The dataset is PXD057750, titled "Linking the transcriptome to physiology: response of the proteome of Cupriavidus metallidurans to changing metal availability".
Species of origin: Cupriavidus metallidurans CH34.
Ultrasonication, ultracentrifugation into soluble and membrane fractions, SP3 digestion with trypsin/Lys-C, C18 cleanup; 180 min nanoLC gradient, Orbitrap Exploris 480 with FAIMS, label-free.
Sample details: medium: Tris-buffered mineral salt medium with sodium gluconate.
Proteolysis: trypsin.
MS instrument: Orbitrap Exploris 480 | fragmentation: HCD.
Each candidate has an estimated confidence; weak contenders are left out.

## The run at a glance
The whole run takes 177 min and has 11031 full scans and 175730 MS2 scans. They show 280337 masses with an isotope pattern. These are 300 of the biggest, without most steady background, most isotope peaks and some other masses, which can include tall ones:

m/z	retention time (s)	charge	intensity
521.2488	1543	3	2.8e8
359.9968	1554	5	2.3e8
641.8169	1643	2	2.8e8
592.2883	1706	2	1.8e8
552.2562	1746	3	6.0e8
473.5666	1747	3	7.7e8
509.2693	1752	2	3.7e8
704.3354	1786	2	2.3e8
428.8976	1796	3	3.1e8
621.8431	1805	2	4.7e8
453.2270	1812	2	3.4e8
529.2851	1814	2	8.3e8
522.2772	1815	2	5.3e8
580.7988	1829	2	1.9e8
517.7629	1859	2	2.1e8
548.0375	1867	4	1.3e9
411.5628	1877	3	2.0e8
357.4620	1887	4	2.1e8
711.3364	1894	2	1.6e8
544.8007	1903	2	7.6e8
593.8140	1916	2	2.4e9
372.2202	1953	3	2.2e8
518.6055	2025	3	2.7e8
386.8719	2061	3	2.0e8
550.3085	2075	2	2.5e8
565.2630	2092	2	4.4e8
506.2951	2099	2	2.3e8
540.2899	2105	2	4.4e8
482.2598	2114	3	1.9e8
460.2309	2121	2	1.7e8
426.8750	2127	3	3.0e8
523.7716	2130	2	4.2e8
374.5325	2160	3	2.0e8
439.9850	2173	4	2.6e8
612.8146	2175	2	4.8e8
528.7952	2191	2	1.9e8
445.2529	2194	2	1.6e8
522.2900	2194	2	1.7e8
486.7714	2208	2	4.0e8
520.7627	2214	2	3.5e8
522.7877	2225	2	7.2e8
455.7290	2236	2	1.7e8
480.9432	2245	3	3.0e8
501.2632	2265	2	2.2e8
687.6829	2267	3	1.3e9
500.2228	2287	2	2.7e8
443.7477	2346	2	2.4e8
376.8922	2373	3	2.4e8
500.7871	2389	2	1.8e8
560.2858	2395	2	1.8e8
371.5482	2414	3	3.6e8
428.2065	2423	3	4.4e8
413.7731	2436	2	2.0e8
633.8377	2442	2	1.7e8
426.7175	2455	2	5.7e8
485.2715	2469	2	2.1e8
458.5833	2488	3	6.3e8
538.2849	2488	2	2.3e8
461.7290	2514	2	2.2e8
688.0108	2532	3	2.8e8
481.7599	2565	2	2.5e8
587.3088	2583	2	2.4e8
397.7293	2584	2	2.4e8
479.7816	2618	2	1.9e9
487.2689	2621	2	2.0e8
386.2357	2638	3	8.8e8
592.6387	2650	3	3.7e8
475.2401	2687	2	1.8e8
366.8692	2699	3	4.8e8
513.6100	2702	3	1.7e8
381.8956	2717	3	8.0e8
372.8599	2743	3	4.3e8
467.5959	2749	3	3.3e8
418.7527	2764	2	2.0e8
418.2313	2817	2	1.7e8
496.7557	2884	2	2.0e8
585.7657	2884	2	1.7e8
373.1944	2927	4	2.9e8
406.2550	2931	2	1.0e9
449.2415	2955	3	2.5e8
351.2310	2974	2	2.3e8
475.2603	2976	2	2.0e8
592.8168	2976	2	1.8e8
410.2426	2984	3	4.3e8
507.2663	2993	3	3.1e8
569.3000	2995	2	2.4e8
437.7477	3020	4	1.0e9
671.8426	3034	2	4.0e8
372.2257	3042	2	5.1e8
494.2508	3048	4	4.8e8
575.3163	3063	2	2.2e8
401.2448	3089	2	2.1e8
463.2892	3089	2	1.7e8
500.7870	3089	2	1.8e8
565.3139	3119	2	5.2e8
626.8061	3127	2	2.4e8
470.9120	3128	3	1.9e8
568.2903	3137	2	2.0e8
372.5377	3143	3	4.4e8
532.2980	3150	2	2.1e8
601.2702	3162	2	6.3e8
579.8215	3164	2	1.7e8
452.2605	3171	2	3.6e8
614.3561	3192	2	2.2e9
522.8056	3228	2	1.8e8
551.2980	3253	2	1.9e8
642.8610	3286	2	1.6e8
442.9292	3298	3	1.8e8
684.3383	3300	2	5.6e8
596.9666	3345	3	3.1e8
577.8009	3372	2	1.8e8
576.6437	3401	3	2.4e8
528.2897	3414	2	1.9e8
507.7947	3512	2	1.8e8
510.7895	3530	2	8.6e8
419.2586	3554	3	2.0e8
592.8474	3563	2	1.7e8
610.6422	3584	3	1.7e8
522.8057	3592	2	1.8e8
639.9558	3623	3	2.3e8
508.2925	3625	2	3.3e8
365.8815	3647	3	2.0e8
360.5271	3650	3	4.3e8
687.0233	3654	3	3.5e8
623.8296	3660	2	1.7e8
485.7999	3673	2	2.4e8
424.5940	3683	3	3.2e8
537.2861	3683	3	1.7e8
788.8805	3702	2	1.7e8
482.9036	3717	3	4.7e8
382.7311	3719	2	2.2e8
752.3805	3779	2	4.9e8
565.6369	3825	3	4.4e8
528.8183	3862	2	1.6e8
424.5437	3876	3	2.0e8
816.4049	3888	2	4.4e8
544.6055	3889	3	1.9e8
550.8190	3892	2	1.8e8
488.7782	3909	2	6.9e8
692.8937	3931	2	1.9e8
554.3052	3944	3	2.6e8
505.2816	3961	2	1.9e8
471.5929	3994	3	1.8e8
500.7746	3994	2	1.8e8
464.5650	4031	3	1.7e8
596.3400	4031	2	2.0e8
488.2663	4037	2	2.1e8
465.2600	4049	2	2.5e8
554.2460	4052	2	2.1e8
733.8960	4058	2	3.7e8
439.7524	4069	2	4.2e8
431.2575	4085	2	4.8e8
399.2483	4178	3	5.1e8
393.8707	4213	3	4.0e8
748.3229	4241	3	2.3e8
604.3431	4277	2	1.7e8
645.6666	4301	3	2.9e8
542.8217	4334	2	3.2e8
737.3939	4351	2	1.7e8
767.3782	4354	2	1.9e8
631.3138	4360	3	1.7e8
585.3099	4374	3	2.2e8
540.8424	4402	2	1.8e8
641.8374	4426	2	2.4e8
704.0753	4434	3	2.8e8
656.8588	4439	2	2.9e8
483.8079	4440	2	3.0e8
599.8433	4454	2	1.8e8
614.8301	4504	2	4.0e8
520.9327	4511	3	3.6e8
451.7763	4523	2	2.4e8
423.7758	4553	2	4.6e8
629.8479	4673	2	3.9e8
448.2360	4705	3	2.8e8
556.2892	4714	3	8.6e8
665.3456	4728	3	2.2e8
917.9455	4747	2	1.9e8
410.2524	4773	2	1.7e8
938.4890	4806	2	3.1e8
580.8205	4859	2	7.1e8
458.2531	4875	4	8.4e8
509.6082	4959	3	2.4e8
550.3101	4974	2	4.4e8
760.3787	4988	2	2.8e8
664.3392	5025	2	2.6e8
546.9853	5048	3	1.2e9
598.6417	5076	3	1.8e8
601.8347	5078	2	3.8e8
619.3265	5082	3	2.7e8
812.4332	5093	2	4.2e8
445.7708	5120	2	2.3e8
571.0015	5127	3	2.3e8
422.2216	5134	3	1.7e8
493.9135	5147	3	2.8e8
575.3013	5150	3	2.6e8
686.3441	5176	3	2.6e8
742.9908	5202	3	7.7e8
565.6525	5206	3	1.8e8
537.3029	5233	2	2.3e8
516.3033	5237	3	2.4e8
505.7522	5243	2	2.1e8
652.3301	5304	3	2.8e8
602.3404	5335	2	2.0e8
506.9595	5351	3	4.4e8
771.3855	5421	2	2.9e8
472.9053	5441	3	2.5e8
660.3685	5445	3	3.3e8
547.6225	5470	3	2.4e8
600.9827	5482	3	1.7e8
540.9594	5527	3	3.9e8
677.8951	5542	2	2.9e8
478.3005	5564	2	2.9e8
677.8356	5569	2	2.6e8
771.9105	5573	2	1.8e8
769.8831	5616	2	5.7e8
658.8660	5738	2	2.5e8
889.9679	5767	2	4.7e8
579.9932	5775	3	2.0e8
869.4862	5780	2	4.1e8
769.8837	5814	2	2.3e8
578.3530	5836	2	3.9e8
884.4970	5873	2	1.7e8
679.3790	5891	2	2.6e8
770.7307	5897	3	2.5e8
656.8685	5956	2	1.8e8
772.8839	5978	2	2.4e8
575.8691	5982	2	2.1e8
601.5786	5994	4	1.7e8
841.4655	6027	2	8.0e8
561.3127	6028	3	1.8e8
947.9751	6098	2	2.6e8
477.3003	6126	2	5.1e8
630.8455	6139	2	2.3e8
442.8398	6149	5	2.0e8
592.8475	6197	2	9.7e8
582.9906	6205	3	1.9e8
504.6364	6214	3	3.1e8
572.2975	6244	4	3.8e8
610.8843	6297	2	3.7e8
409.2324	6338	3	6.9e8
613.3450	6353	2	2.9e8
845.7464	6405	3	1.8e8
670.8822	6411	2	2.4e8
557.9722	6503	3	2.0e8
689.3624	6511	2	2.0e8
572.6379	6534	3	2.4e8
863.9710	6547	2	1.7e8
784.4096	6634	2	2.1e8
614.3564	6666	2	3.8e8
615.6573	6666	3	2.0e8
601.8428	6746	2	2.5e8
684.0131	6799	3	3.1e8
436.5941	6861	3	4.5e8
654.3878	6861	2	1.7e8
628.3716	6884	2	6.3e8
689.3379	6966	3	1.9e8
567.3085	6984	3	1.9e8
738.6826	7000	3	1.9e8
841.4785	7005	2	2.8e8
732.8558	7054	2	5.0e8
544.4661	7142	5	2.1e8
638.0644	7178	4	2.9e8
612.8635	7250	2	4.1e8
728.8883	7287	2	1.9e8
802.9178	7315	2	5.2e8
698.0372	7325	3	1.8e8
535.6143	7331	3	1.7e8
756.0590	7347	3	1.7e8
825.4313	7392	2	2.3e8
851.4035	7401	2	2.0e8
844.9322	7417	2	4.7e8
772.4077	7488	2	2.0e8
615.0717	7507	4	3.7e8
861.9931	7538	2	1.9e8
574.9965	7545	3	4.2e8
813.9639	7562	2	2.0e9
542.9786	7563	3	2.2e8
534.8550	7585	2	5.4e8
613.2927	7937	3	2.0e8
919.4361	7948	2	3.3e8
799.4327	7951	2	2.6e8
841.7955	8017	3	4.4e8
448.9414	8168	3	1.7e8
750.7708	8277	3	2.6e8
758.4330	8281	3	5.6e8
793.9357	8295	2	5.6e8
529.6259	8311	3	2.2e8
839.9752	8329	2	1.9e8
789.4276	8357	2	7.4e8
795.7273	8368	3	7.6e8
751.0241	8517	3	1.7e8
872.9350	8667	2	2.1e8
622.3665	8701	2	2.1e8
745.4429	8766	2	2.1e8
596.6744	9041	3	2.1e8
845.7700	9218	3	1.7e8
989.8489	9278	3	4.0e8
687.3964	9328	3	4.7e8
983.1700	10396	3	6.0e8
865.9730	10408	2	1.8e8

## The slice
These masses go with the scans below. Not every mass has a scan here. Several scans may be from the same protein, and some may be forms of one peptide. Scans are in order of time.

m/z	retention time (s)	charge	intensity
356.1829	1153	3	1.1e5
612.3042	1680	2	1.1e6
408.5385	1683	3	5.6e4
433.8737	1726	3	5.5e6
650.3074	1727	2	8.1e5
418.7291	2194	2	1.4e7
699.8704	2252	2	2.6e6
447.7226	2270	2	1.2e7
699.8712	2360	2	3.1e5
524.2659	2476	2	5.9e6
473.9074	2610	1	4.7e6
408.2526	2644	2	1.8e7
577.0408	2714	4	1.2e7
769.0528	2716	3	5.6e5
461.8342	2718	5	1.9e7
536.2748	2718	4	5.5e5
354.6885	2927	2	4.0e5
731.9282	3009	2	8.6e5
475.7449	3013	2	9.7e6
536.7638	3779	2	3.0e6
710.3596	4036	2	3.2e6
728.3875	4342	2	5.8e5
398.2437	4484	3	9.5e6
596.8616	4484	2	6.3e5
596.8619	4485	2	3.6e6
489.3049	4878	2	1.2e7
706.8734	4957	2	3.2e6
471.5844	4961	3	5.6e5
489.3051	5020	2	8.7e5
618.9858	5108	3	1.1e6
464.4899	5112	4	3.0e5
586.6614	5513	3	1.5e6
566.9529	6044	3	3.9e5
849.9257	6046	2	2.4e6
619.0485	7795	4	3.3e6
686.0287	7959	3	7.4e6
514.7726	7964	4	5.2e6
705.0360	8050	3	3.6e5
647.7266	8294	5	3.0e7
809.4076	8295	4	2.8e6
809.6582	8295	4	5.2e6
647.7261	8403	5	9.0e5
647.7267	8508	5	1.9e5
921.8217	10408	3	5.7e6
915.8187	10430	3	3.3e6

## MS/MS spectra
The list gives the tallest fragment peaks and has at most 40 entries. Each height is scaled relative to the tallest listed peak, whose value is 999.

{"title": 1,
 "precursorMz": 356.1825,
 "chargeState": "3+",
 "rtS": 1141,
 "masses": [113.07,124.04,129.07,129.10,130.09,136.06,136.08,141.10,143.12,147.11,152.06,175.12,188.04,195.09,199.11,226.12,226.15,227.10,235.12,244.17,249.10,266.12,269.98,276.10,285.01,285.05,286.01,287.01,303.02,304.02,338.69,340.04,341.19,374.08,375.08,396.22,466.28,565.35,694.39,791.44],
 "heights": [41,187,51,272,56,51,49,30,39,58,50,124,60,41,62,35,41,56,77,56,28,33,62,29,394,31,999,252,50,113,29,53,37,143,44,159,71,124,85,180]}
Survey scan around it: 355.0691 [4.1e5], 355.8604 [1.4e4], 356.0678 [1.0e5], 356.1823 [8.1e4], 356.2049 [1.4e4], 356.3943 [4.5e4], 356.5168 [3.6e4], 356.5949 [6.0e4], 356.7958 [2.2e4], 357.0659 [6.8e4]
Peak assignments:
m/z 175.12: y1
m/z 466.28: y3
m/z 565.35: y4
m/z 694.39: y5
m/z 791.44: y6
m/z 396.22: y6++
m/z 129.07: b2
m/z 276.10: b3
m/z 338.69: y5-H2O++
m/z 136.08: imm Y
Call: AGM(+15.99)PEVYKR, firm, 99%

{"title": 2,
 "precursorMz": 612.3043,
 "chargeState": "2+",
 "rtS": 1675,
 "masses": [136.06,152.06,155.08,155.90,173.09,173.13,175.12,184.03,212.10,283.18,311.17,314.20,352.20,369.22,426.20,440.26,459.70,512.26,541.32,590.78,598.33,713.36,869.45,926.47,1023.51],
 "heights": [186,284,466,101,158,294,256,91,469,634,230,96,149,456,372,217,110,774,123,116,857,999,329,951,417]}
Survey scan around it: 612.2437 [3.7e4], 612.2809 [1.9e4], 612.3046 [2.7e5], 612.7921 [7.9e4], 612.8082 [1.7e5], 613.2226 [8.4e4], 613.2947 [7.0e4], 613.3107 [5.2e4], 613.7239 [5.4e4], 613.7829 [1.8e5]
Peak assignments:
m/z 175.12: y1
m/z 369.22: y3
m/z 440.26: y4
m/z 598.33: y6
m/z 713.36: y7
m/z 869.45: y9
m/z 926.47: y10
m/z 1023.51: y11
m/z 512.26: y11++
m/z 352.20: y3-NH3
m/z 173.09: a2
m/z 155.08: int(PG)
m/z 212.10: int(PGG)
m/z 311.17: int(PGGV)
m/z 426.20: int(PGGVD)
Call: EAPGGVDGTAPPR, firm, 99%

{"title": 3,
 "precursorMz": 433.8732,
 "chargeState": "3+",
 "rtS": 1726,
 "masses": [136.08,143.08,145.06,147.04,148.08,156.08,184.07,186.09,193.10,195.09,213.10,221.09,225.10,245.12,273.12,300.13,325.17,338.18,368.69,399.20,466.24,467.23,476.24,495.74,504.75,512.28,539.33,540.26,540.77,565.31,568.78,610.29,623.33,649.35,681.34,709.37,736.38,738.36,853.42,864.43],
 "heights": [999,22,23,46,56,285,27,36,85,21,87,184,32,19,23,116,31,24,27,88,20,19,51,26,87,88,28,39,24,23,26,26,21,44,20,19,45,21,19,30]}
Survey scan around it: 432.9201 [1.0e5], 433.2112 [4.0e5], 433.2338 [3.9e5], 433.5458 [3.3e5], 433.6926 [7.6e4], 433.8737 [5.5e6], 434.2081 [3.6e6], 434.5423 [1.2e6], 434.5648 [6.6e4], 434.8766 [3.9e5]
Peak assignments:
m/z 156.08: y1
m/z 213.10: y2
m/z 300.13: y3
m/z 399.20: y4
m/z 512.28: y5
m/z 649.35: y6
m/z 325.17: y6++
m/z 736.38: y7
m/z 368.69: y7++
m/z 864.43: y9
m/z 476.24: y10++
m/z 504.75: y11++
m/z 540.26: y12++
m/z 568.78: y13++
m/z 221.09: b2
m/z 195.09: y2-H2O
m/z 467.23: y10-H2O++
m/z 495.74: y11-H2O++
m/z 193.10: a2
m/z 145.06: int(GS)
m/z 186.09: int(GAG)
m/z 225.10: int(SH)
m/z 273.12: int(GAGS)
m/z 338.18: int(SHL)
m/z 136.08: imm Y
Call: YGAGSGASHLVSGH, firm, 99%

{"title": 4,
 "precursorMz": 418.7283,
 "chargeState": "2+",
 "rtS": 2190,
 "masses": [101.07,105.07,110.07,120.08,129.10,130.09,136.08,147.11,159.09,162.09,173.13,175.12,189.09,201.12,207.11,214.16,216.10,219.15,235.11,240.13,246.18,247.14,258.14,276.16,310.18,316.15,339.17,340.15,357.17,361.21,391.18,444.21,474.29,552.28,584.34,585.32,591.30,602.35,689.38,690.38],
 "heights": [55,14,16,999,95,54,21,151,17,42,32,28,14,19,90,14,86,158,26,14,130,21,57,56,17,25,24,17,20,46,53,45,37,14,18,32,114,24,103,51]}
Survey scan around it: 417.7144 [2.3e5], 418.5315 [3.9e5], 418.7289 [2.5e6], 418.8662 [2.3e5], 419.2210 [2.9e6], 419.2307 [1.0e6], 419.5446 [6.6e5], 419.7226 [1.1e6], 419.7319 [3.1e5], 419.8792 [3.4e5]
Peak assignments:
m/z 147.11: y1
m/z 246.18: y2
m/z 361.21: y3
m/z 474.29: y4
m/z 602.35: y5
m/z 689.38: y6
m/z 235.11: b2
m/z 129.10: y1-H2O
m/z 130.09: y1-NH3
m/z 584.34: y5-H2O
m/z 585.32: y5-NH3
m/z 207.11: a2
m/z 216.10: int(SQ)
m/z 357.17: int(QID)
m/z 444.21: int(SQID)
m/z 101.07: imm Q
m/z 120.08: imm F
Call: FSQIDVK, firm, 98%

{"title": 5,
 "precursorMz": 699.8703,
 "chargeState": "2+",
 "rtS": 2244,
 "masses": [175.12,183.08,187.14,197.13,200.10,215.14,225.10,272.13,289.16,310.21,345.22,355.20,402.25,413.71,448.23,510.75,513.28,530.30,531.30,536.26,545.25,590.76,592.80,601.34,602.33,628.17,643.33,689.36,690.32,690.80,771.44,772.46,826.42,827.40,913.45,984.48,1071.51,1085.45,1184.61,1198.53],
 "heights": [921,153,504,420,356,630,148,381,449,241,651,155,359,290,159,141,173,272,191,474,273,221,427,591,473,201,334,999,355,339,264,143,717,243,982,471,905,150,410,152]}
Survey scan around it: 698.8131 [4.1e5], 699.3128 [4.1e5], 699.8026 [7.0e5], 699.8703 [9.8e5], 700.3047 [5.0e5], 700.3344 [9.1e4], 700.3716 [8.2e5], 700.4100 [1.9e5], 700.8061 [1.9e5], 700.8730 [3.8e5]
Peak assignments:
m/z 175.12: y1
m/z 345.22: y3
m/z 602.33: y6
m/z 689.36: y7
m/z 826.42: y8
m/z 413.71: y8++
m/z 913.45: y9
m/z 984.48: y10
m/z 1071.51: y11
m/z 536.26: y11++
m/z 1184.61: y12
m/z 592.80: y12++
m/z 643.33: y13++
m/z 215.14: b2
m/z 448.23: y9-H2O++
m/z 197.13: b2-H2O
m/z 310.21: b3-H2O
m/z 187.14: a2
m/z 225.10: int(SH)
Call: ITLSASHSAADVAR, firm, 99%

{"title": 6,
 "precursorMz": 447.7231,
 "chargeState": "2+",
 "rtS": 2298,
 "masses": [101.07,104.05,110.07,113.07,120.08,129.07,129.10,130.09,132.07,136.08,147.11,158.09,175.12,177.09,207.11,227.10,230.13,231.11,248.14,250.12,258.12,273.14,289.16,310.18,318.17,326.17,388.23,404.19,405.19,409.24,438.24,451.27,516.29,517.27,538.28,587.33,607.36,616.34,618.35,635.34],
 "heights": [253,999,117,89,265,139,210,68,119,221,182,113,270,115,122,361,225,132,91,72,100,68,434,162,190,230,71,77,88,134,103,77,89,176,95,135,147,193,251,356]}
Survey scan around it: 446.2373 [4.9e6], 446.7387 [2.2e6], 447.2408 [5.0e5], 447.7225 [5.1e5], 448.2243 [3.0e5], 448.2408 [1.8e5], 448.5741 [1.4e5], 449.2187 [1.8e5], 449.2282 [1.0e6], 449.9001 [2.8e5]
Peak assignments:
m/z 147.11: y1
m/z 310.18: y2
m/z 409.24: y3
m/z 538.28: y4
m/z 635.34: y5
m/z 318.17: y5++
m/z 129.07: b2
m/z 129.10: y1-H2O
m/z 130.09: y1-NH3
m/z 101.07: a2
m/z 326.17: int(PEV)
m/z 104.05: imm M
m/z 136.08: imm Y
Call: AGMPEVYK, firm, 99%

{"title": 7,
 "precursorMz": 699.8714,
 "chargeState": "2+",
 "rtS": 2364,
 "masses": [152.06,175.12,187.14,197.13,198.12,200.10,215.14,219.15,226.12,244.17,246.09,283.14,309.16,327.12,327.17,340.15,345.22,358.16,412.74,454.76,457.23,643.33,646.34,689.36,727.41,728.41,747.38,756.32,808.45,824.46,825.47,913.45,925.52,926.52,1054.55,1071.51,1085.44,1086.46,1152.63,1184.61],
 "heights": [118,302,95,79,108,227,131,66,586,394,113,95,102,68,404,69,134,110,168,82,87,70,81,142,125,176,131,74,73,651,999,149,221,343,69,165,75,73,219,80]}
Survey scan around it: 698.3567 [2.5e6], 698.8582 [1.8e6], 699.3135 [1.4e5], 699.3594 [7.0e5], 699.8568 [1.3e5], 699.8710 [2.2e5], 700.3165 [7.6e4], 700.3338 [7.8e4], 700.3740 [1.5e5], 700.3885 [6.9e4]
The same precursor as scan 5, but 2 min later. The peaks in common include that scan's b2, y1, y3, y7, y9, y11, y12 and y13++.
Peak assignments:
m/z 175.12: y1
m/z 345.22: y3
m/z 689.36: y7
m/z 913.45: y9
m/z 457.23: y9++
m/z 1071.51: y11
m/z 1184.61: y12
m/z 643.33: y13++
m/z 215.14: b2
m/z 197.13: b2-H2O
m/z 187.14: a2
Call: ITLSASHSAADVAR, firm, 99%

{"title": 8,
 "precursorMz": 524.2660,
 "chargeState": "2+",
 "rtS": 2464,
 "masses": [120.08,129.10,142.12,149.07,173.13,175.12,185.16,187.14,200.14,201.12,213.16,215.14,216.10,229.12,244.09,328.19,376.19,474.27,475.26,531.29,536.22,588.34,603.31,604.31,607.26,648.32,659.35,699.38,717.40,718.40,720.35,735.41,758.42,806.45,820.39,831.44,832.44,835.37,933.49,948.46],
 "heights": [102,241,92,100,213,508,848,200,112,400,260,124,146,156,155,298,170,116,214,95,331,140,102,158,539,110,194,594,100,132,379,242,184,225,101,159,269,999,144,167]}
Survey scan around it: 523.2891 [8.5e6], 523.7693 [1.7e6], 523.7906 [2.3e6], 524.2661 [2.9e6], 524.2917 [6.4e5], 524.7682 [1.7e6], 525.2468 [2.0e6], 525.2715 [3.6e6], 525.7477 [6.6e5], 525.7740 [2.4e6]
Peak assignments:
m/z 175.12: y1
m/z 376.19: y4
m/z 536.22: y5
m/z 607.26: y6
m/z 720.35: y7
m/z 835.37: y8
m/z 948.46: y9
m/z 213.16: b2
m/z 328.19: b3
m/z 185.16: a2
m/z 201.12: int(LD-CO)
m/z 229.12: int(LD)
Call: VLDLAC(+57.02)GSGR, firm, 99%

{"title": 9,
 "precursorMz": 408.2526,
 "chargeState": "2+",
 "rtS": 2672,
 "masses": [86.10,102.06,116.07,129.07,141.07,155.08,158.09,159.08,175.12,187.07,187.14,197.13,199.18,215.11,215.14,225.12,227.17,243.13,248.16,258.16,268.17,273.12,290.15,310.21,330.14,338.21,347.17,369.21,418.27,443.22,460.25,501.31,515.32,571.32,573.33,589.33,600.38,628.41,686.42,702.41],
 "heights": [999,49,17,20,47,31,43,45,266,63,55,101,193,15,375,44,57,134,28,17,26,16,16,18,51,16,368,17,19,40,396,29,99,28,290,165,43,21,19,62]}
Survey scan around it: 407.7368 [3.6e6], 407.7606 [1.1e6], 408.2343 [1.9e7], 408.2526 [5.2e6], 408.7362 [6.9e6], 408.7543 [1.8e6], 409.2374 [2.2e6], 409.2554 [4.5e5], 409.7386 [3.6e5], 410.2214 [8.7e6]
Peak assignments:
m/z 175.12: y1
m/z 589.33: y5
m/z 702.41: y6
m/z 227.17: b2
m/z 158.09: y1-NH3
m/z 571.32: y5-H2O
m/z 338.21: b3-H2O
m/z 199.18: a2
m/z 187.14: int(TI-CO)
m/z 197.13: int(TI-H2O)
m/z 215.14: int(TI)
m/z 225.12: int(LE-H2O)
m/z 243.13: int(LE)
m/z 86.10: imm L/I
m/z 102.06: imm E
Call: LLETIAR, speculative, 25% or ILDVSLR, speculative, 15% or other, tentative, 60%
More than one peptide fits the precursor and some of the fragments.

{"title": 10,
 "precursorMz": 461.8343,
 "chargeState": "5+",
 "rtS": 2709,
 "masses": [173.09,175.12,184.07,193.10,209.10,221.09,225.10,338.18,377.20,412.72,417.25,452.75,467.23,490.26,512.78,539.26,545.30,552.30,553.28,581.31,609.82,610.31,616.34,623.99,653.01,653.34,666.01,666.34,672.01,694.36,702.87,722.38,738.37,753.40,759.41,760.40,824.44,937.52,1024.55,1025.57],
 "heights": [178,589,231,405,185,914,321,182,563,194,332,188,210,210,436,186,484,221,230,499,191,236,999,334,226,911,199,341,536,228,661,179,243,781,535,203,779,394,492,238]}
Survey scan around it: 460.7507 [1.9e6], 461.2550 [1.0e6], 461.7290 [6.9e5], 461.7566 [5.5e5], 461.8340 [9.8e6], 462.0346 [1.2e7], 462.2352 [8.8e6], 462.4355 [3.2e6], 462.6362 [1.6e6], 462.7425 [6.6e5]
Peak assignments:
m/z 175.12: y1
m/z 417.25: y3
m/z 545.30: y4
m/z 616.34: y5
m/z 753.40: y6
m/z 377.20: y6++
m/z 824.44: y7
m/z 412.72: y7++
m/z 937.52: y8
m/z 1024.55: y9
m/z 512.78: y9++
m/z 581.31: y10++
m/z 609.82: y11++
m/z 653.34: y12++
m/z 702.87: y13++
m/z 759.41: y14++
m/z 552.30: y15+++
m/z 623.99: y18+++
m/z 653.01: y19+++
m/z 672.01: y20+++
m/z 221.09: b2
m/z 694.36: y13-NH3++
m/z 193.10: a2
m/z 209.10: int(AH)
m/z 225.10: int(SH)
m/z 338.18: int(SHL)
Call: YGAGSGASHLVSGHSLAHAQLER, firm, 99%

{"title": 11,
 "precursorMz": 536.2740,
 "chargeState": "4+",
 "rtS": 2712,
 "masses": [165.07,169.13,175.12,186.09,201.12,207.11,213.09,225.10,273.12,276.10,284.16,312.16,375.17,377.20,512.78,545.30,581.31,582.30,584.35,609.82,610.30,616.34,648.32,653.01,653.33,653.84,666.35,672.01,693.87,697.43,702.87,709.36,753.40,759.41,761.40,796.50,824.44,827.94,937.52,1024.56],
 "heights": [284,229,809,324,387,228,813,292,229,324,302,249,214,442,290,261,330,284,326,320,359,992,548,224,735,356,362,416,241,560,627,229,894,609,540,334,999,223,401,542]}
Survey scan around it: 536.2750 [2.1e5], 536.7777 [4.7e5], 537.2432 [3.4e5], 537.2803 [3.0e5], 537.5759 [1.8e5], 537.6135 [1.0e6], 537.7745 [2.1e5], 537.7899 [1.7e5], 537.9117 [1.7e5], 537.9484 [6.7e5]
Against scan 10, the neutral mass is about 163.07 Da lighter. The two peak together, so the shorter may have broken off the longer in the ion source. Shared peaks include that scan's y9, y9++, y10++, y11++, y13++, y14++, y19+++ and y20+++.
Peak assignments:
m/z 175.12: y1
m/z 545.30: y4
m/z 616.34: y5
m/z 753.40: y6
m/z 377.20: y6++
m/z 824.44: y7
m/z 937.52: y8
m/z 1024.56: y9
m/z 512.78: y9++
m/z 581.31: y10++
m/z 609.82: y11++
m/z 702.87: y13++
m/z 759.41: y14++
m/z 827.94: y15++
m/z 653.01: y19+++
m/z 672.01: y20+++
m/z 186.09: b3
m/z 273.12: b4
m/z 693.87: y13-H2O++
m/z 201.12: int(SL)
m/z 225.10: int(SH)
Call: GAGSGASHLVSGHSLAHAQLER, firm, 99%

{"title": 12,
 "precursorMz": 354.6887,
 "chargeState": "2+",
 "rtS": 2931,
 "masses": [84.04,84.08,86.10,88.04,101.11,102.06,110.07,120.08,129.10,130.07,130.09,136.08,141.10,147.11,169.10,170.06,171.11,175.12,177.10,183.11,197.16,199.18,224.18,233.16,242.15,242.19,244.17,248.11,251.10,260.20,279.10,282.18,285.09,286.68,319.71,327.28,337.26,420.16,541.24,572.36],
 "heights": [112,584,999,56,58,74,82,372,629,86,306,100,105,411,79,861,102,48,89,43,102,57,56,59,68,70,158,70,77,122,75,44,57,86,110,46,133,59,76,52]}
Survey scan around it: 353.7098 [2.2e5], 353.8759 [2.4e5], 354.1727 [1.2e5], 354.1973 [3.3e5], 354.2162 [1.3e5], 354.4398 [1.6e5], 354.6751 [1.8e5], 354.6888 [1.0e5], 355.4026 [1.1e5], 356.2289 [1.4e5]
Peak assignments: no assignments
Call: no reliable match

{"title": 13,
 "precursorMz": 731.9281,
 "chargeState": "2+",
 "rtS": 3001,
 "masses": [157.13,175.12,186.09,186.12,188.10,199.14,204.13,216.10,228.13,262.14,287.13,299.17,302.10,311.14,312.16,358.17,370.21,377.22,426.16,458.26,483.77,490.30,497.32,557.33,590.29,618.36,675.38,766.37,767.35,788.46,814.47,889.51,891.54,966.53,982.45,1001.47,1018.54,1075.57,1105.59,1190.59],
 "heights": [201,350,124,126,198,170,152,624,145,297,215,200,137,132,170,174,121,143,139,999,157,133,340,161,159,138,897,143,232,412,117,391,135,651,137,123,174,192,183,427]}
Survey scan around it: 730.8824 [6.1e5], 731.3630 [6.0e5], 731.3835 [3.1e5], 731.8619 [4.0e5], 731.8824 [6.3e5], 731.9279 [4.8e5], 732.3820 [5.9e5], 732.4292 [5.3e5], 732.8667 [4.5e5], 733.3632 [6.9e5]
Peak assignments:
m/z 175.12: y1
m/z 966.53: y10
m/z 483.77: y10++
m/z 618.36: y12++
m/z 228.13: b3
m/z 497.32: b5
m/z 891.54: b9
m/z 1105.59: y11-NH3
Call: VGAIRPPTVPAGTAR, fair, 70% or other, speculative, 30%

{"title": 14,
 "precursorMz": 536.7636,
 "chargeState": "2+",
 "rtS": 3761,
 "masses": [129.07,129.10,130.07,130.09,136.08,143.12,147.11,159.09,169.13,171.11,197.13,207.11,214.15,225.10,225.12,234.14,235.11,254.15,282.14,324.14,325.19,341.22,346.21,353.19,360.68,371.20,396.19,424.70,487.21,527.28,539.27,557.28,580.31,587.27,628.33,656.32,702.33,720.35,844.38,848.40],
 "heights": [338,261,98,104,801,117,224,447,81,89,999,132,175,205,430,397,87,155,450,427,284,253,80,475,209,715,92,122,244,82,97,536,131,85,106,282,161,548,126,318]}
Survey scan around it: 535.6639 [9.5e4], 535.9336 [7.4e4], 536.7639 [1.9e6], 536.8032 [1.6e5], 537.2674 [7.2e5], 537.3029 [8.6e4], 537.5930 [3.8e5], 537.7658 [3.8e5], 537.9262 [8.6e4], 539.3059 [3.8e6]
Peak assignments:
m/z 147.11: y1
m/z 234.14: y2
m/z 371.20: y3
m/z 557.28: y4
m/z 720.35: y5
m/z 360.68: y5++
m/z 396.19: y6++
m/z 848.40: y7
m/z 424.70: y7++
m/z 225.12: b2
m/z 282.14: b3
m/z 702.33: b6
m/z 129.10: y1-H2O
m/z 130.09: y1-NH3
m/z 539.27: y4-H2O
m/z 207.11: b2-H2O
m/z 197.13: a2
m/z 254.15: a3
m/z 129.07: int(GA)
m/z 143.12: int(IG-CO)
m/z 171.11: int(IG)
m/z 225.10: int(HS)
m/z 235.11: int(AY)
m/z 324.14: int(WH)
m/z 487.21: int(YWH)
m/z 136.08: imm Y
m/z 159.09: imm W
Call: (-17.03)-QIGAYWHSK, firm, 99%
Probable co-eluting peptide: ARPMAEMGWAYAQK, charge 3, m/z 537.26; its peaks: y3 346.21, b5 527.28, y5 580.31, b6 656.32, b8 844.38

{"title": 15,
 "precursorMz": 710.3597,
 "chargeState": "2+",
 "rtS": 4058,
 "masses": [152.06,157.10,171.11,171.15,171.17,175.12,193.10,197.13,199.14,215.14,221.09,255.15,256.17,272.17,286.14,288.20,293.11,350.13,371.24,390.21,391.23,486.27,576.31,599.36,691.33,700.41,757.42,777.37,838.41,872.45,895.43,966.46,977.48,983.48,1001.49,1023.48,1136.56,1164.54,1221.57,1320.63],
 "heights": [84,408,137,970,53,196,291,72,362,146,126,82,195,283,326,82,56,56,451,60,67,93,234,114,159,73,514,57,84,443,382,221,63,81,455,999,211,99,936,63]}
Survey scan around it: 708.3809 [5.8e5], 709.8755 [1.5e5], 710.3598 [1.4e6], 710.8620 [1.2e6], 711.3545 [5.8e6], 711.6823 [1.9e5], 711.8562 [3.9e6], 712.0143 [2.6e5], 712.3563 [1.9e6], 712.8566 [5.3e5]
Peak assignments:
m/z 175.12: y1
m/z 272.17: y2
m/z 371.24: y3
m/z 486.27: y4
m/z 757.42: y7
m/z 872.45: y8
m/z 1001.49: y9
m/z 1221.57: y11
m/z 1320.63: y12
m/z 199.14: b2
m/z 256.17: b3
m/z 255.15: y2-NH3
m/z 983.48: y9-H2O
m/z 171.15: a2
m/z 193.10: int(GY-CO)
m/z 197.13: int(VP)
m/z 215.14: int(TL)
m/z 221.09: int(GY)
m/z 293.11: int(YE)
m/z 350.13: int(GYE)
Call: VVGYEDGTLDVPR, firm, 99%
Probable co-eluting peptide: GVEIGAGFDSVSQR, charge 2, m/z 711.35; its peaks: b2 157.10, b3 286.14, y3 390.21, y5 576.31, y6 691.33, y7 838.41, y8 895.43, y9 966.46, y10 1023.48, y11 1136.56

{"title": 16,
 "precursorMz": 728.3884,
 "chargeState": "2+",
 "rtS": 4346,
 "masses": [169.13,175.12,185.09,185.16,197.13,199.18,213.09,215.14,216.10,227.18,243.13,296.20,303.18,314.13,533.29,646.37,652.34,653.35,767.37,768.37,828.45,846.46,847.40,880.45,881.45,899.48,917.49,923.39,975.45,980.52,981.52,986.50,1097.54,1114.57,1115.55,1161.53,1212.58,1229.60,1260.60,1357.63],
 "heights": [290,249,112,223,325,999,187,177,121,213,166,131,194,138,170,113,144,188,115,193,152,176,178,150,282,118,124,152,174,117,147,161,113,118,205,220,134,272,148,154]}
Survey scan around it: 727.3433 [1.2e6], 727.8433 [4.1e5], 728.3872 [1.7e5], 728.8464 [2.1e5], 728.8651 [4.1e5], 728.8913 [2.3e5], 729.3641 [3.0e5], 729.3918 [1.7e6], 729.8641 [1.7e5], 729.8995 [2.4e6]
Peak assignments: no assignments
Call: no confident match

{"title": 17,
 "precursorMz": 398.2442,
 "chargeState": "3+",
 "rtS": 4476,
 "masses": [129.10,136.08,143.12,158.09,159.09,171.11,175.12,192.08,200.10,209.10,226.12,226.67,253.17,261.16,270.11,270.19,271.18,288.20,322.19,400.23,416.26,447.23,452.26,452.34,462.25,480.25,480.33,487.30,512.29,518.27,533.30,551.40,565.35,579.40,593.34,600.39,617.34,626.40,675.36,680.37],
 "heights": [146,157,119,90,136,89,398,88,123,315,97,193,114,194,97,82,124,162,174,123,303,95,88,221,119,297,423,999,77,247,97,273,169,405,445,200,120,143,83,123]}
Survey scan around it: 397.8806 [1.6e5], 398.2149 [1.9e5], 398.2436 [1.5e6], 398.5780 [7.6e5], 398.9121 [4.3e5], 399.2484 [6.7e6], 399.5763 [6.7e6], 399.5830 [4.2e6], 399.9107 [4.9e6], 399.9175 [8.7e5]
Peak assignments:
m/z 175.12: y1
m/z 288.20: y2
m/z 416.26: y3
m/z 487.30: y4
m/z 600.39: y5
m/z 209.10: b2
m/z 322.19: b3
m/z 480.25: b5
m/z 593.34: b6
m/z 158.09: y1-NH3
m/z 270.19: y2-H2O
m/z 271.18: y2-NH3
m/z 462.25: b5-H2O
m/z 452.26: a5
m/z 565.35: a6
m/z 143.12: int(GL-CO)
m/z 171.11: int(GL)
m/z 200.10: int(AQ)
Call: AHLTGLIAQLR, firm, 99%

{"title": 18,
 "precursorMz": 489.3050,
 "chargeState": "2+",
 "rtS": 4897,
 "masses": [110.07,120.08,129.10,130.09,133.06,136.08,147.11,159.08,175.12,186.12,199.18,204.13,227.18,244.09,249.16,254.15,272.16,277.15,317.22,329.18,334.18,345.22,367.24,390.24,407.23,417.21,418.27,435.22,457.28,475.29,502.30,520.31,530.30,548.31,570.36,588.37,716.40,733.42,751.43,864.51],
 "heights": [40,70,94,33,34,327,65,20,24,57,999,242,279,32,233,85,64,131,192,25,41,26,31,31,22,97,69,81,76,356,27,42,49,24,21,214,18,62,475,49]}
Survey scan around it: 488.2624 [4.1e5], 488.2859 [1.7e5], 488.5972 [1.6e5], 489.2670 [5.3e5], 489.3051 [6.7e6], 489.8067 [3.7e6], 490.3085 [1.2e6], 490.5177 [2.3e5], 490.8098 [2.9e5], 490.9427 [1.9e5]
Peak assignments:
m/z 147.11: y1
m/z 204.13: y2
m/z 317.22: y3
m/z 418.27: y4
m/z 475.29: y5
m/z 588.37: y6
m/z 751.43: y7
m/z 864.51: y8
m/z 227.18: b2
m/z 390.24: b3
m/z 129.10: y1-H2O
m/z 130.09: y1-NH3
m/z 186.12: y2-H2O
m/z 457.28: y5-H2O
m/z 570.36: y6-H2O
m/z 733.42: y7-H2O
m/z 199.18: a2
m/z 159.08: int(GT)
m/z 249.16: int(IY-CO)
m/z 254.15: int(IGT-H2O)
m/z 272.16: int(IGT)
m/z 277.15: int(IY)
m/z 329.18: int(GTLG)
m/z 334.18: int(YIG)
m/z 435.22: int(YIGT)
m/z 136.08: imm Y
Call: LIYIGTLGK, firm, 99%

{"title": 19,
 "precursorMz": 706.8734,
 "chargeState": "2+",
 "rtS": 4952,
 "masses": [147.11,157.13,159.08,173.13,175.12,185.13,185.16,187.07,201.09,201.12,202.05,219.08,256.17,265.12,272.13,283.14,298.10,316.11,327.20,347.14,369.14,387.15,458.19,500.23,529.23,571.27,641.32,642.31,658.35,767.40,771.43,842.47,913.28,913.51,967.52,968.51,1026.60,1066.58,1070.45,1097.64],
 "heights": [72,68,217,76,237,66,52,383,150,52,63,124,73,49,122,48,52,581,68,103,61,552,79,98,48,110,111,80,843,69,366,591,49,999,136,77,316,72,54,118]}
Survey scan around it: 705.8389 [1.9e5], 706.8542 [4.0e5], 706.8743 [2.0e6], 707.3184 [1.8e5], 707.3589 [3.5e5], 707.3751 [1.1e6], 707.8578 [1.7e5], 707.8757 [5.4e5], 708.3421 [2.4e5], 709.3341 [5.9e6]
Peak assignments:
m/z 175.12: y1
m/z 658.35: y6
m/z 771.43: y7
m/z 842.47: y8
m/z 913.51: y9
m/z 1026.60: y10
m/z 1097.64: y11
m/z 187.07: b2
m/z 316.11: b3
m/z 387.15: b4
m/z 500.23: b5
m/z 571.27: b6
m/z 642.31: b7
m/z 641.32: y6-NH3
m/z 298.10: b3-H2O
m/z 369.14: b4-H2O
m/z 159.08: a2
m/z 157.13: int(AI-CO)
m/z 185.13: int(AI)
m/z 201.09: int(AE)
m/z 256.17: int(AIA)
m/z 272.13: int(AEA)
m/z 327.20: int(AIAA)
Call: DAEAIAALPSGIER, firm, 99%

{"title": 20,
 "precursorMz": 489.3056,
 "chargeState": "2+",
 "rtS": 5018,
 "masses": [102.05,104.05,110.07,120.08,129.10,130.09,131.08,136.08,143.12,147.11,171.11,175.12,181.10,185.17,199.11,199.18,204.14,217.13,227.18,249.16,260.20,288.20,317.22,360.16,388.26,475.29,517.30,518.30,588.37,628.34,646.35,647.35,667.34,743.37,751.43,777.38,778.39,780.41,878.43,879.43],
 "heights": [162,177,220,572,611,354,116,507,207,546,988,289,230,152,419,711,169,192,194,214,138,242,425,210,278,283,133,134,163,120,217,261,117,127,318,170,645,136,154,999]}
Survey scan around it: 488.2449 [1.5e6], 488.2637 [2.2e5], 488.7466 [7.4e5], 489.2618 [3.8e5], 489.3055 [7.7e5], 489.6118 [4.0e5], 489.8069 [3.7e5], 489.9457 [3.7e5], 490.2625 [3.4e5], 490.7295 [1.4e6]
The same precursor as scan 18, but 2 min later. Shared peaks include scan 18's b2, y1, y2, y3, y5, y6 and y7.
Peak assignments:
m/z 147.11: y1
m/z 204.14: y2
m/z 317.22: y3
m/z 475.29: y5
m/z 588.37: y6
m/z 751.43: y7
m/z 227.18: b2
m/z 129.10: y1-H2O
m/z 130.09: y1-NH3
m/z 199.18: a2
m/z 136.08: imm Y
Call: LIYIGTLGK, firm, 99%

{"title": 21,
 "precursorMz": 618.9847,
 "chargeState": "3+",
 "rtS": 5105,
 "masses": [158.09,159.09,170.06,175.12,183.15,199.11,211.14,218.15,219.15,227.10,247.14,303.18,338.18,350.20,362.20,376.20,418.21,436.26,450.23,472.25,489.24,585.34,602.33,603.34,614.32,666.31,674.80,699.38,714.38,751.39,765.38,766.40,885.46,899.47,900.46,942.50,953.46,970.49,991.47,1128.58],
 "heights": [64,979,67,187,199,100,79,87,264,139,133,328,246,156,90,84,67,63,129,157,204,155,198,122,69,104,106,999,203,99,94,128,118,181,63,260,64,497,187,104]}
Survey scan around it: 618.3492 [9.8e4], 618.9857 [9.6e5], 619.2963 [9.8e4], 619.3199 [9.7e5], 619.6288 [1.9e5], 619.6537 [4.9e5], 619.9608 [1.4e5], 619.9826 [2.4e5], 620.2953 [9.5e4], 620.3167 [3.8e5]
Peak assignments:
m/z 175.12: y1
m/z 303.18: y3
m/z 418.21: y4
m/z 489.24: y5
m/z 602.33: y6
m/z 699.38: y7
m/z 350.20: y7++
m/z 885.46: y8
m/z 472.25: b4
m/z 585.34: b5
m/z 714.38: b6
m/z 899.47: b8
m/z 450.23: b8++
m/z 970.49: b9
m/z 158.09: y1-NH3
m/z 953.46: b9-NH3
m/z 942.50: a9
m/z 183.15: int(PL-CO)
m/z 211.14: int(PL)
m/z 159.09: imm W
Call: RTVDLEQGAWPLADAGR, firm, 99%

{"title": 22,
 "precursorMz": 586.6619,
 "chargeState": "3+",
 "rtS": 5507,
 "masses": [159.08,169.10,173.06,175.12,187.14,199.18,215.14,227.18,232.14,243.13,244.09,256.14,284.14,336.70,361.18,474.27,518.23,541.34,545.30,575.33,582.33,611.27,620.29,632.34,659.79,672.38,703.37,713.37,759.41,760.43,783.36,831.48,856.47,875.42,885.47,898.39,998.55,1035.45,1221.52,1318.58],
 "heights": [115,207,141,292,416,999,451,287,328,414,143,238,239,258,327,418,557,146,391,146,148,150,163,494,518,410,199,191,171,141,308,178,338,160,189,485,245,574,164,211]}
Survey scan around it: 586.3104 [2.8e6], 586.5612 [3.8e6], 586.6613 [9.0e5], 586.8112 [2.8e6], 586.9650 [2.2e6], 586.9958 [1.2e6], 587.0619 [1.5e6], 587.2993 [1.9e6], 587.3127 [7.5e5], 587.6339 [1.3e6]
Peak assignments:
m/z 175.12: y1
m/z 575.33: y4
m/z 672.38: y5
m/z 336.70: y5++
m/z 759.41: y6
m/z 856.47: y7
m/z 998.55: y9
m/z 215.14: b2
m/z 760.43: b7
m/z 831.48: b8
m/z 187.14: a2
Call: TLTHPPLAAPSPWLTR, firm, 99%
Probable co-eluting peptide: IEIGKENTIIIDGAGDASAIEGR, charge 4, m/z 586.31; its peaks: y2 232.14, b2 243.13, y3 361.18, y4 474.27, b5 541.34, y5 545.30, y6 632.34, y7 703.37, y9 875.42, b8 885.47

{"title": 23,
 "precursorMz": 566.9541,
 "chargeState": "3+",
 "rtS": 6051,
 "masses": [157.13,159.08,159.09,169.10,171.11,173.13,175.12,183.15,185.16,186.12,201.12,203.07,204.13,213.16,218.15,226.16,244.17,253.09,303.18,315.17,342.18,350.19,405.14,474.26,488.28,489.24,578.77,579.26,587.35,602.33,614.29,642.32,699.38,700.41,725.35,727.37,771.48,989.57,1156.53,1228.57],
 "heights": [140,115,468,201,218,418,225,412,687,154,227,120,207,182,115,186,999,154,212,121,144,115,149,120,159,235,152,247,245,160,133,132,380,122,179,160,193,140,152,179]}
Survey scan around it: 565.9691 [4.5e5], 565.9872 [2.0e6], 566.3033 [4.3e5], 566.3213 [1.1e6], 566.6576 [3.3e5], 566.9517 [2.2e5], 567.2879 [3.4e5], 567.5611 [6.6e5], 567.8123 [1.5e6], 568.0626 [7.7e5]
Relative to scan 21, this peptide measures about 156.09 Da lighter. Recurring here: scan 21's y1, y3, y6, y7 and y7++.
Peak assignments:
m/z 175.12: y1
m/z 303.18: y3
m/z 602.33: y6
m/z 699.38: y7
m/z 350.19: y7++
m/z 201.12: b2
m/z 725.35: b7-H2O
m/z 173.13: a2
m/z 159.09: imm W
Call: TVDLEQGAWPLADAGR, good, 90%

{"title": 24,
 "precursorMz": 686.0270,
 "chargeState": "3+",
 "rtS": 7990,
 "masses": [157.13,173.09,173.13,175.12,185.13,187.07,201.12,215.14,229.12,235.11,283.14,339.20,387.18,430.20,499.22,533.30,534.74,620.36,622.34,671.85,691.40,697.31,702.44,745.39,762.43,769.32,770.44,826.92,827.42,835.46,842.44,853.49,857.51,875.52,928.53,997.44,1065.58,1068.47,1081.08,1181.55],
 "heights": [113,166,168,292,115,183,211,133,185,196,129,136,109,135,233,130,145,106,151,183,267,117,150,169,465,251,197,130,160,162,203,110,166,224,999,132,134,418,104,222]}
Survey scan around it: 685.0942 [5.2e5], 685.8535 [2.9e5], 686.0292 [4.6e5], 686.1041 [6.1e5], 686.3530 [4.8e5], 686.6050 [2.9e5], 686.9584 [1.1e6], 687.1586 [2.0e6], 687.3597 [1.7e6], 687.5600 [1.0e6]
Peak assignments:
m/z 620.36: y6
m/z 691.40: y7
m/z 762.43: y8
m/z 875.52: y9
m/z 769.32: b8
m/z 997.44: b10
m/z 499.22: b10++
m/z 1068.47: b11
m/z 534.74: b11++
m/z 1181.55: b12
m/z 857.51: y9-H2O
Call: YPHGDAGALDALLAASTTALK, good, 90%

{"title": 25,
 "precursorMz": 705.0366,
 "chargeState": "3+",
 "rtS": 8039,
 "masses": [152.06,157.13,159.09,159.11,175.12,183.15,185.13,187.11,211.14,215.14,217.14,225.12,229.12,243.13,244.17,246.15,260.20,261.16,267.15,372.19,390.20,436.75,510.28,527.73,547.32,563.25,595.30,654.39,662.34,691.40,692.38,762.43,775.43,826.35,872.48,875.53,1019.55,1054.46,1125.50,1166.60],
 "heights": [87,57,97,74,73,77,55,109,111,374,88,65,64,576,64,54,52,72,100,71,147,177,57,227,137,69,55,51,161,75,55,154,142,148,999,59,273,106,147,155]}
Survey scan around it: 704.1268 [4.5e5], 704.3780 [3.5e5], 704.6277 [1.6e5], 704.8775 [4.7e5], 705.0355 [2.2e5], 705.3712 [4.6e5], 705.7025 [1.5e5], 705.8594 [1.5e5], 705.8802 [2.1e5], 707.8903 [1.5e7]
Peak assignments:
m/z 260.20: y2
m/z 691.40: y7
m/z 762.43: y8
m/z 875.53: y9
m/z 826.35: b8
m/z 1054.46: b10
m/z 527.73: b10++
m/z 1125.50: b11
m/z 563.25: b11++
Call: YPH(+57.02)GDAGALDALLAASTTALK, speculative, 20% or (+57.02)-YPHGDAGALDALLAASTTALK, speculative, 10% or other, fair, 70%
Too few site-determining ions to place the modification firmly.

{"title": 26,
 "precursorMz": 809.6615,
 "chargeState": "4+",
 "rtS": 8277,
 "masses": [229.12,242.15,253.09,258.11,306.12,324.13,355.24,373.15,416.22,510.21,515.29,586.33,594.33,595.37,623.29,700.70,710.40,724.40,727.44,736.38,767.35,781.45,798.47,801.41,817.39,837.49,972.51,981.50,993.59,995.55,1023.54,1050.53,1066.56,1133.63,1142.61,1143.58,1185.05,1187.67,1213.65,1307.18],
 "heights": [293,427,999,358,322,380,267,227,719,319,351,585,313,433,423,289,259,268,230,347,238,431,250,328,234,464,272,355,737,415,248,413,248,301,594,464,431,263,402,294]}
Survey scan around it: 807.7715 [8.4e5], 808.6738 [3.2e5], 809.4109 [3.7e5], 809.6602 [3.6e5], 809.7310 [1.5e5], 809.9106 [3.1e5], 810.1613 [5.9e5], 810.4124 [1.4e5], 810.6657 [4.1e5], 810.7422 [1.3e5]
Peak assignments:
m/z 595.37: y5
m/z 724.40: y6
m/z 837.49: y7
m/z 993.59: y9
m/z 1187.67: y11
m/z 594.33: y11++
m/z 801.41: y15++
m/z 981.50: y19++
m/z 253.09: b2
m/z 324.13: b3
m/z 510.21: b4
m/z 623.29: b5
m/z 736.38: b6
m/z 817.39: b15++
m/z 972.51: y19-H2O++
m/z 306.12: b3-H2O
m/z 373.15: int(DAW)
Call: HDAWIIVDDAHGFGVLGEN(+0.98)GHGVLEHLGLR via the M+1 peak, good, 85% or other, speculative, 15%

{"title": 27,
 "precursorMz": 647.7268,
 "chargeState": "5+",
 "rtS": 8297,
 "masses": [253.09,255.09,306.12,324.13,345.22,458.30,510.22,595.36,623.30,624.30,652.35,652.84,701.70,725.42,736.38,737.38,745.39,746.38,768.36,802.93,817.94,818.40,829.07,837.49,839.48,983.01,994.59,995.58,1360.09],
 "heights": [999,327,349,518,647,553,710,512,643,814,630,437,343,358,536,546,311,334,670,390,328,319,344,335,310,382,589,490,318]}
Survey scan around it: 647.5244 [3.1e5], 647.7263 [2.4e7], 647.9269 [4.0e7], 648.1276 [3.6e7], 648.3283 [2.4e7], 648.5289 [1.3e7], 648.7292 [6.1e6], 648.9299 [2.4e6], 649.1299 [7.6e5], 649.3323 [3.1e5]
Peak assignments:
m/z 345.22: y3
m/z 458.30: y4
m/z 595.36: y5
m/z 837.49: y7
m/z 253.09: b2
m/z 324.13: b3
m/z 510.22: b4
m/z 623.30: b5
m/z 736.38: b6
m/z 306.12: b3-H2O
Call: HDAWIIVDDAHGFGVLGEN(+0.98)GHGVLEHLGLR, good, 90%

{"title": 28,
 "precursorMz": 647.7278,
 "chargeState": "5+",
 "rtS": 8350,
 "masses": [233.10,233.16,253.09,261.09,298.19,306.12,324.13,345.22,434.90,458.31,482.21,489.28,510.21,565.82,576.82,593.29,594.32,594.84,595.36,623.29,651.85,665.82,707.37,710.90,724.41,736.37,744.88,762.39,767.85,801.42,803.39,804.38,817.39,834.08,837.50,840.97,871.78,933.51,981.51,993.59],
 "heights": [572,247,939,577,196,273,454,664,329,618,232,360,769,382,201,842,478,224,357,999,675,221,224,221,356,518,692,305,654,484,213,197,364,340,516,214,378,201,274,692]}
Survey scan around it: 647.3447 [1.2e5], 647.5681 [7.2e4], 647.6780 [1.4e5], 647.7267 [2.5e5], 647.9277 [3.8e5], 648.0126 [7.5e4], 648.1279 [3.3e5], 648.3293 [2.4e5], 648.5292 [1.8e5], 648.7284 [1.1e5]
The same precursor as scan 27. Shared peaks include that scan's b3, b4, b5, b6, y3, y4, y5 and y7.
Peak assignments:
m/z 345.22: y3
m/z 458.31: y4
m/z 595.36: y5
m/z 298.19: y5++
m/z 724.41: y6
m/z 837.50: y7
m/z 993.59: y9
m/z 565.82: y10++
m/z 651.85: y12++
m/z 434.90: y12+++
m/z 744.88: y14++
m/z 801.42: y15++
m/z 981.51: y19++
m/z 762.39: y22+++
m/z 253.09: b2
m/z 324.13: b3
m/z 510.21: b4
m/z 623.29: b5
m/z 736.37: b6
m/z 665.82: b12++
m/z 767.85: b14++
m/z 817.39: b15++
m/z 707.37: y6-NH3
m/z 306.12: b3-H2O
m/z 482.21: a4
Call: HDAWIIVDDAHGFGVLGEN(+0.98)GHGVLEHLGLR, good, 90%

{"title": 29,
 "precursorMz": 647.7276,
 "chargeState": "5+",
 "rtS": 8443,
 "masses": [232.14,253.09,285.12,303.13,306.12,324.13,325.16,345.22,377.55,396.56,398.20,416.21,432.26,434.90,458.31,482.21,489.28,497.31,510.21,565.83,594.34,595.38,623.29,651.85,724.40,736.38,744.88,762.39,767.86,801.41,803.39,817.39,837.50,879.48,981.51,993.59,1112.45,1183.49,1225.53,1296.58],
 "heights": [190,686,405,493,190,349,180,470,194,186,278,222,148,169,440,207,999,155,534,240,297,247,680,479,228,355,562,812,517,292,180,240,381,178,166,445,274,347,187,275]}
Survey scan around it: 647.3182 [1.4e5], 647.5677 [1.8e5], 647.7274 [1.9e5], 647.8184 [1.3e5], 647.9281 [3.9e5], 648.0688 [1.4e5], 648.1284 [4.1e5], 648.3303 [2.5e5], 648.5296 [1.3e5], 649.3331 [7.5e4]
Same precursor as scan 28, but 2 min later. The peaks in common include that scan's y7, y9, y10++, y12++, y12+++, y14++, y19++ and y22+++.
Peak assignments:
m/z 345.22: y3
m/z 458.31: y4
m/z 724.40: y6
m/z 837.50: y7
m/z 993.59: y9
m/z 565.83: y10++
m/z 377.55: y10+++
m/z 594.34: y11++
m/z 396.56: y11+++
m/z 651.85: y12++
m/z 434.90: y12+++
m/z 744.88: y14++
m/z 981.51: y19++
m/z 762.39: y22+++
m/z 253.09: b2
m/z 324.13: b3
m/z 510.21: b4
m/z 623.29: b5
m/z 736.38: b6
m/z 767.86: b14++
m/z 817.39: b15++
m/z 306.12: b3-H2O
m/z 482.21: a4
Call: HDAWIIVDDAHGFGVLGEN(+0.98)GHGVLEHLGLR, firm, 98%

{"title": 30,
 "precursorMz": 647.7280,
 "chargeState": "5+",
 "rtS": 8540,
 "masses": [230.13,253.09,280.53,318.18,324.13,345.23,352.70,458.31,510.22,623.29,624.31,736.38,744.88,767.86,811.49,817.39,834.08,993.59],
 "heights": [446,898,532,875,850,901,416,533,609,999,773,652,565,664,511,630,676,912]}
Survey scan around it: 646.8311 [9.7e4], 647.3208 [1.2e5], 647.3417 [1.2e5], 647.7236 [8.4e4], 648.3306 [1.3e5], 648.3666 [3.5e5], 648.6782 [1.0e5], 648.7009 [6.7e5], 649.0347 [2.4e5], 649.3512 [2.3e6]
The same precursor as scan 28, but 3 min later. Recurring here: that scan's b5, b6, b14++, b15++, y3, y4, y9 and y14++.
Peak assignments:
m/z 345.23: y3
m/z 458.31: y4
m/z 993.59: y9
m/z 744.88: y14++
m/z 253.09: b2
m/z 324.13: b3
m/z 510.22: b4
m/z 623.29: b5
m/z 736.38: b6
m/z 767.86: b14++
m/z 817.39: b15++
Call: HDAWIIVDDAHGFGVLGEN(+0.98)GHGVLEHLGLR, good, 90%

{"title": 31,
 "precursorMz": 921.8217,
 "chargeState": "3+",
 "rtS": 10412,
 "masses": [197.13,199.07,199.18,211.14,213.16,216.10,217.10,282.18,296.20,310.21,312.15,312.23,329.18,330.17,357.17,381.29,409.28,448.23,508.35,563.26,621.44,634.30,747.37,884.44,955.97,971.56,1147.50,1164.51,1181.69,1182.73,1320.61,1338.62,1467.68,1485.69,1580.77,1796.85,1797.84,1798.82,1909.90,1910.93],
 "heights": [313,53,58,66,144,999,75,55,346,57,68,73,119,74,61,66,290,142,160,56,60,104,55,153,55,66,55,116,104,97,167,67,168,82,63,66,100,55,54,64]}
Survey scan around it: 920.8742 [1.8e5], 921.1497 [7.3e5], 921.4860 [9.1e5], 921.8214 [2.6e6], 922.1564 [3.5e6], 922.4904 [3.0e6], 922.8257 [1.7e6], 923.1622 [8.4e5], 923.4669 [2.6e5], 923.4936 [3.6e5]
Peak assignments:
m/z 971.56: y9
m/z 1181.69: y11
m/z 1580.77: b15
m/z 409.28: b4-H2O
m/z 199.18: a2
Call: LIVTDSVFSM(+15.99)DGDIAPLAALLEVAER via the M+2 peak, speculative, 35% or other, fair, 65%

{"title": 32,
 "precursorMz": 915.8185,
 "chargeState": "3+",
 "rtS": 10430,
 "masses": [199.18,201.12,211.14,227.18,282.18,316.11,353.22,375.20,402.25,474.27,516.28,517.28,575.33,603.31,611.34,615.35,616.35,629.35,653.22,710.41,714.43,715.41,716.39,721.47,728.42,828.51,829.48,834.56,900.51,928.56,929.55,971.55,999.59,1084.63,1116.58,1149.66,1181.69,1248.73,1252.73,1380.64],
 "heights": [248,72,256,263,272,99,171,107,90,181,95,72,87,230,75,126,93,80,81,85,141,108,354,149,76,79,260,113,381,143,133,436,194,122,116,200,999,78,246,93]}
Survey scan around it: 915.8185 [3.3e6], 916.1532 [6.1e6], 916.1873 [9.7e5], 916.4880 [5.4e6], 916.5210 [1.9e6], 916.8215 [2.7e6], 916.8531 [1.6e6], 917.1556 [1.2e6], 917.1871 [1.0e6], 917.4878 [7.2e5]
Peak assignments:
m/z 375.20: y3
m/z 474.27: y4
m/z 603.31: y5
m/z 716.39: y6
m/z 829.48: y7
m/z 900.51: y8
m/z 971.55: y9
m/z 1084.63: y10
m/z 1181.69: y11
m/z 1252.73: y12
m/z 227.18: b2
m/z 629.35: b6
m/z 728.42: b7
m/z 1380.64: b13
m/z 611.34: b6-H2O
m/z 710.41: b7-H2O
m/z 199.18: a2
m/z 201.12: int(VT)
m/z 211.14: int(PL)
m/z 282.18: int(IAP)
m/z 353.22: int(APLA)
Call: LIVTDSVFSMDGDIAPLAALLEVAER, firm, 99%
Probable co-eluting peptide: AGRPLLIIAEDVEGEALATLVVNNIR, charge 3, m/z 916.18; its peaks: y3 402.25, y5 615.35, b7 721.47, b8 834.56, y8 928.56, y9 999.59, b11 1149.66, b12 1248.73

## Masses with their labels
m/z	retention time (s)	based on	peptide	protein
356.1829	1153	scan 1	AGM(+15.99)PEVYKR	EF-hand domain-containing protein (Q1LHC5)
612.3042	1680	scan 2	EAPGGVDGTAPPR	Class I SAM-dependent methyltransferase (Q1LPH3)
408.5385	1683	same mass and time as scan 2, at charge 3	EAPGGVDGTAPPR	Class I SAM-dependent methyltransferase (Q1LPH3)
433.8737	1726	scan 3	YGAGSGASHLVSGH	bioF
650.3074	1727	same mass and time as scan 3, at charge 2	YGAGSGASHLVSGH	bioF
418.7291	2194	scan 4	FSQIDVK	EF-hand domain-containing protein (Q1LHC5)
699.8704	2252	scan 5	ITLSASHSAADVAR	bioF
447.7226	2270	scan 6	AGMPEVYK	EF-hand domain-containing protein (Q1LHC5)
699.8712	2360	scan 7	ITLSASHSAADVAR	bioF
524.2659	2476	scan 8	VLDLAC(+57.02)GSGR	Class I SAM-dependent methyltransferase (Q1LPH3)
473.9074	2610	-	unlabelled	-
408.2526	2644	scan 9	LLETIAR (only a guess)	bioF, if the peptide is right
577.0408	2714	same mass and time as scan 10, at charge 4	YGAGSGASHLVSGHSLAHAQLER	bioF
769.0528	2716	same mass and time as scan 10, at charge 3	YGAGSGASHLVSGHSLAHAQLER	bioF
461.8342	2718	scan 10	YGAGSGASHLVSGHSLAHAQLER	bioF
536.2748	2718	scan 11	GAGSGASHLVSGHSLAHAQLER	bioF
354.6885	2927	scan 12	unlabelled	-
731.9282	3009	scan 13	VGAIRPPTVPAGTAR (uncertain)	bioF, if the peptide is right
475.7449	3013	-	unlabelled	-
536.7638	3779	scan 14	(-17.03)-QIGAYWHSK	EF-hand domain-containing protein (Q1LHC5)
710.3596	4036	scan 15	VVGYEDGTLDVPR	Class I SAM-dependent methyltransferase (Q1LPH3)
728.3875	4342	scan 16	unlabelled	-
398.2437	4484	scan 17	AHLTGLIAQLR	bioF
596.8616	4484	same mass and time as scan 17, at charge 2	AHLTGLIAQLR	bioF
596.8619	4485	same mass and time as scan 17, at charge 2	AHLTGLIAQLR	bioF
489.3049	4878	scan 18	LIYIGTLGK	bioF
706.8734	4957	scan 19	DAEAIAALPSGIER	Class I SAM-dependent methyltransferase (Q1LPH3)
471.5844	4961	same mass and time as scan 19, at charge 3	DAEAIAALPSGIER	Class I SAM-dependent methyltransferase (Q1LPH3)
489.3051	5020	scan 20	LIYIGTLGK	bioF
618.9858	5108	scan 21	RTVDLEQGAWPLADAGR	Class I SAM-dependent methyltransferase (Q1LPH3)
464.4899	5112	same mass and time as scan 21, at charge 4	RTVDLEQGAWPLADAGR	Class I SAM-dependent methyltransferase (Q1LPH3)
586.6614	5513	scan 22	TLTHPPLAAPSPWLTR	Class I SAM-dependent methyltransferase (Q1LPH3)
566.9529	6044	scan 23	TVDLEQGAWPLADAGR	Class I SAM-dependent methyltransferase (Q1LPH3)
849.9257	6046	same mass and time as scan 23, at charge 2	TVDLEQGAWPLADAGR	Class I SAM-dependent methyltransferase (Q1LPH3)
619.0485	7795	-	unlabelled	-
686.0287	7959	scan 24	YPHGDAGALDALLAASTTALK	bioF
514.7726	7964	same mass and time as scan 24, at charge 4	YPHGDAGALDALLAASTTALK	bioF
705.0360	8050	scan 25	YPH(+57.02)GDAGALDALLAASTTALK (only a guess)	bioF, if the peptide is right
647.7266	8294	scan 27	HDAWIIVDDAHGFGVLGEN(+0.98)GHGVLEHLGLR	bioF
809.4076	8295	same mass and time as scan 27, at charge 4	HDAWIIVDDAHGFGVLGEN(+0.98)GHGVLEHLGLR	bioF
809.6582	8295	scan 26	HDAWIIVDDAHGFGVLGEN(+0.98)GHGVLEHLGLR via the M+1 peak	bioF
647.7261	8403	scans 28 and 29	HDAWIIVDDAHGFGVLGEN(+0.98)GHGVLEHLGLR	bioF
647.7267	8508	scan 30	HDAWIIVDDAHGFGVLGEN(+0.98)GHGVLEHLGLR	bioF
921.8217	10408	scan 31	LIVTDSVFSM(+15.99)DGDIAPLAALLEVAER via the M+2 peak (only a guess)	bioF, if the peptide is right
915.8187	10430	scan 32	LIVTDSVFSMDGDIAPLAALLEVAER	bioF

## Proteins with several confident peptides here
- Scans 1, 4, 6 and 14: 4 peptides of EF-hand domain-containing protein (Rmet_3579, Q1LHC5). These scans cover residues 77-92 and 101-109 of its 122 residues.
- Scans 2, 8, 15, 19, 21, 22 and 23: 7 peptides of Class I SAM-dependent methyltransferase (Rmet_1067, Q1LPH3). These scans cover residues 2-17, 28-37, 55-85, 150-162 and 174-186 of its 191 residues.
- Scans 3, 5, 7, 10, 11, 17, 18, 20, 24, 26, 27, 28, 29, 30 and 32: 9 peptides of 8-amino-7-oxononanoate synthase (bioF, Q1LS75). These scans cover residues 73-95, 158-234, 238-246, 303-313 and 376-389 of its 406 residues. Scans 9, 13, 25 and 31 may belong here too.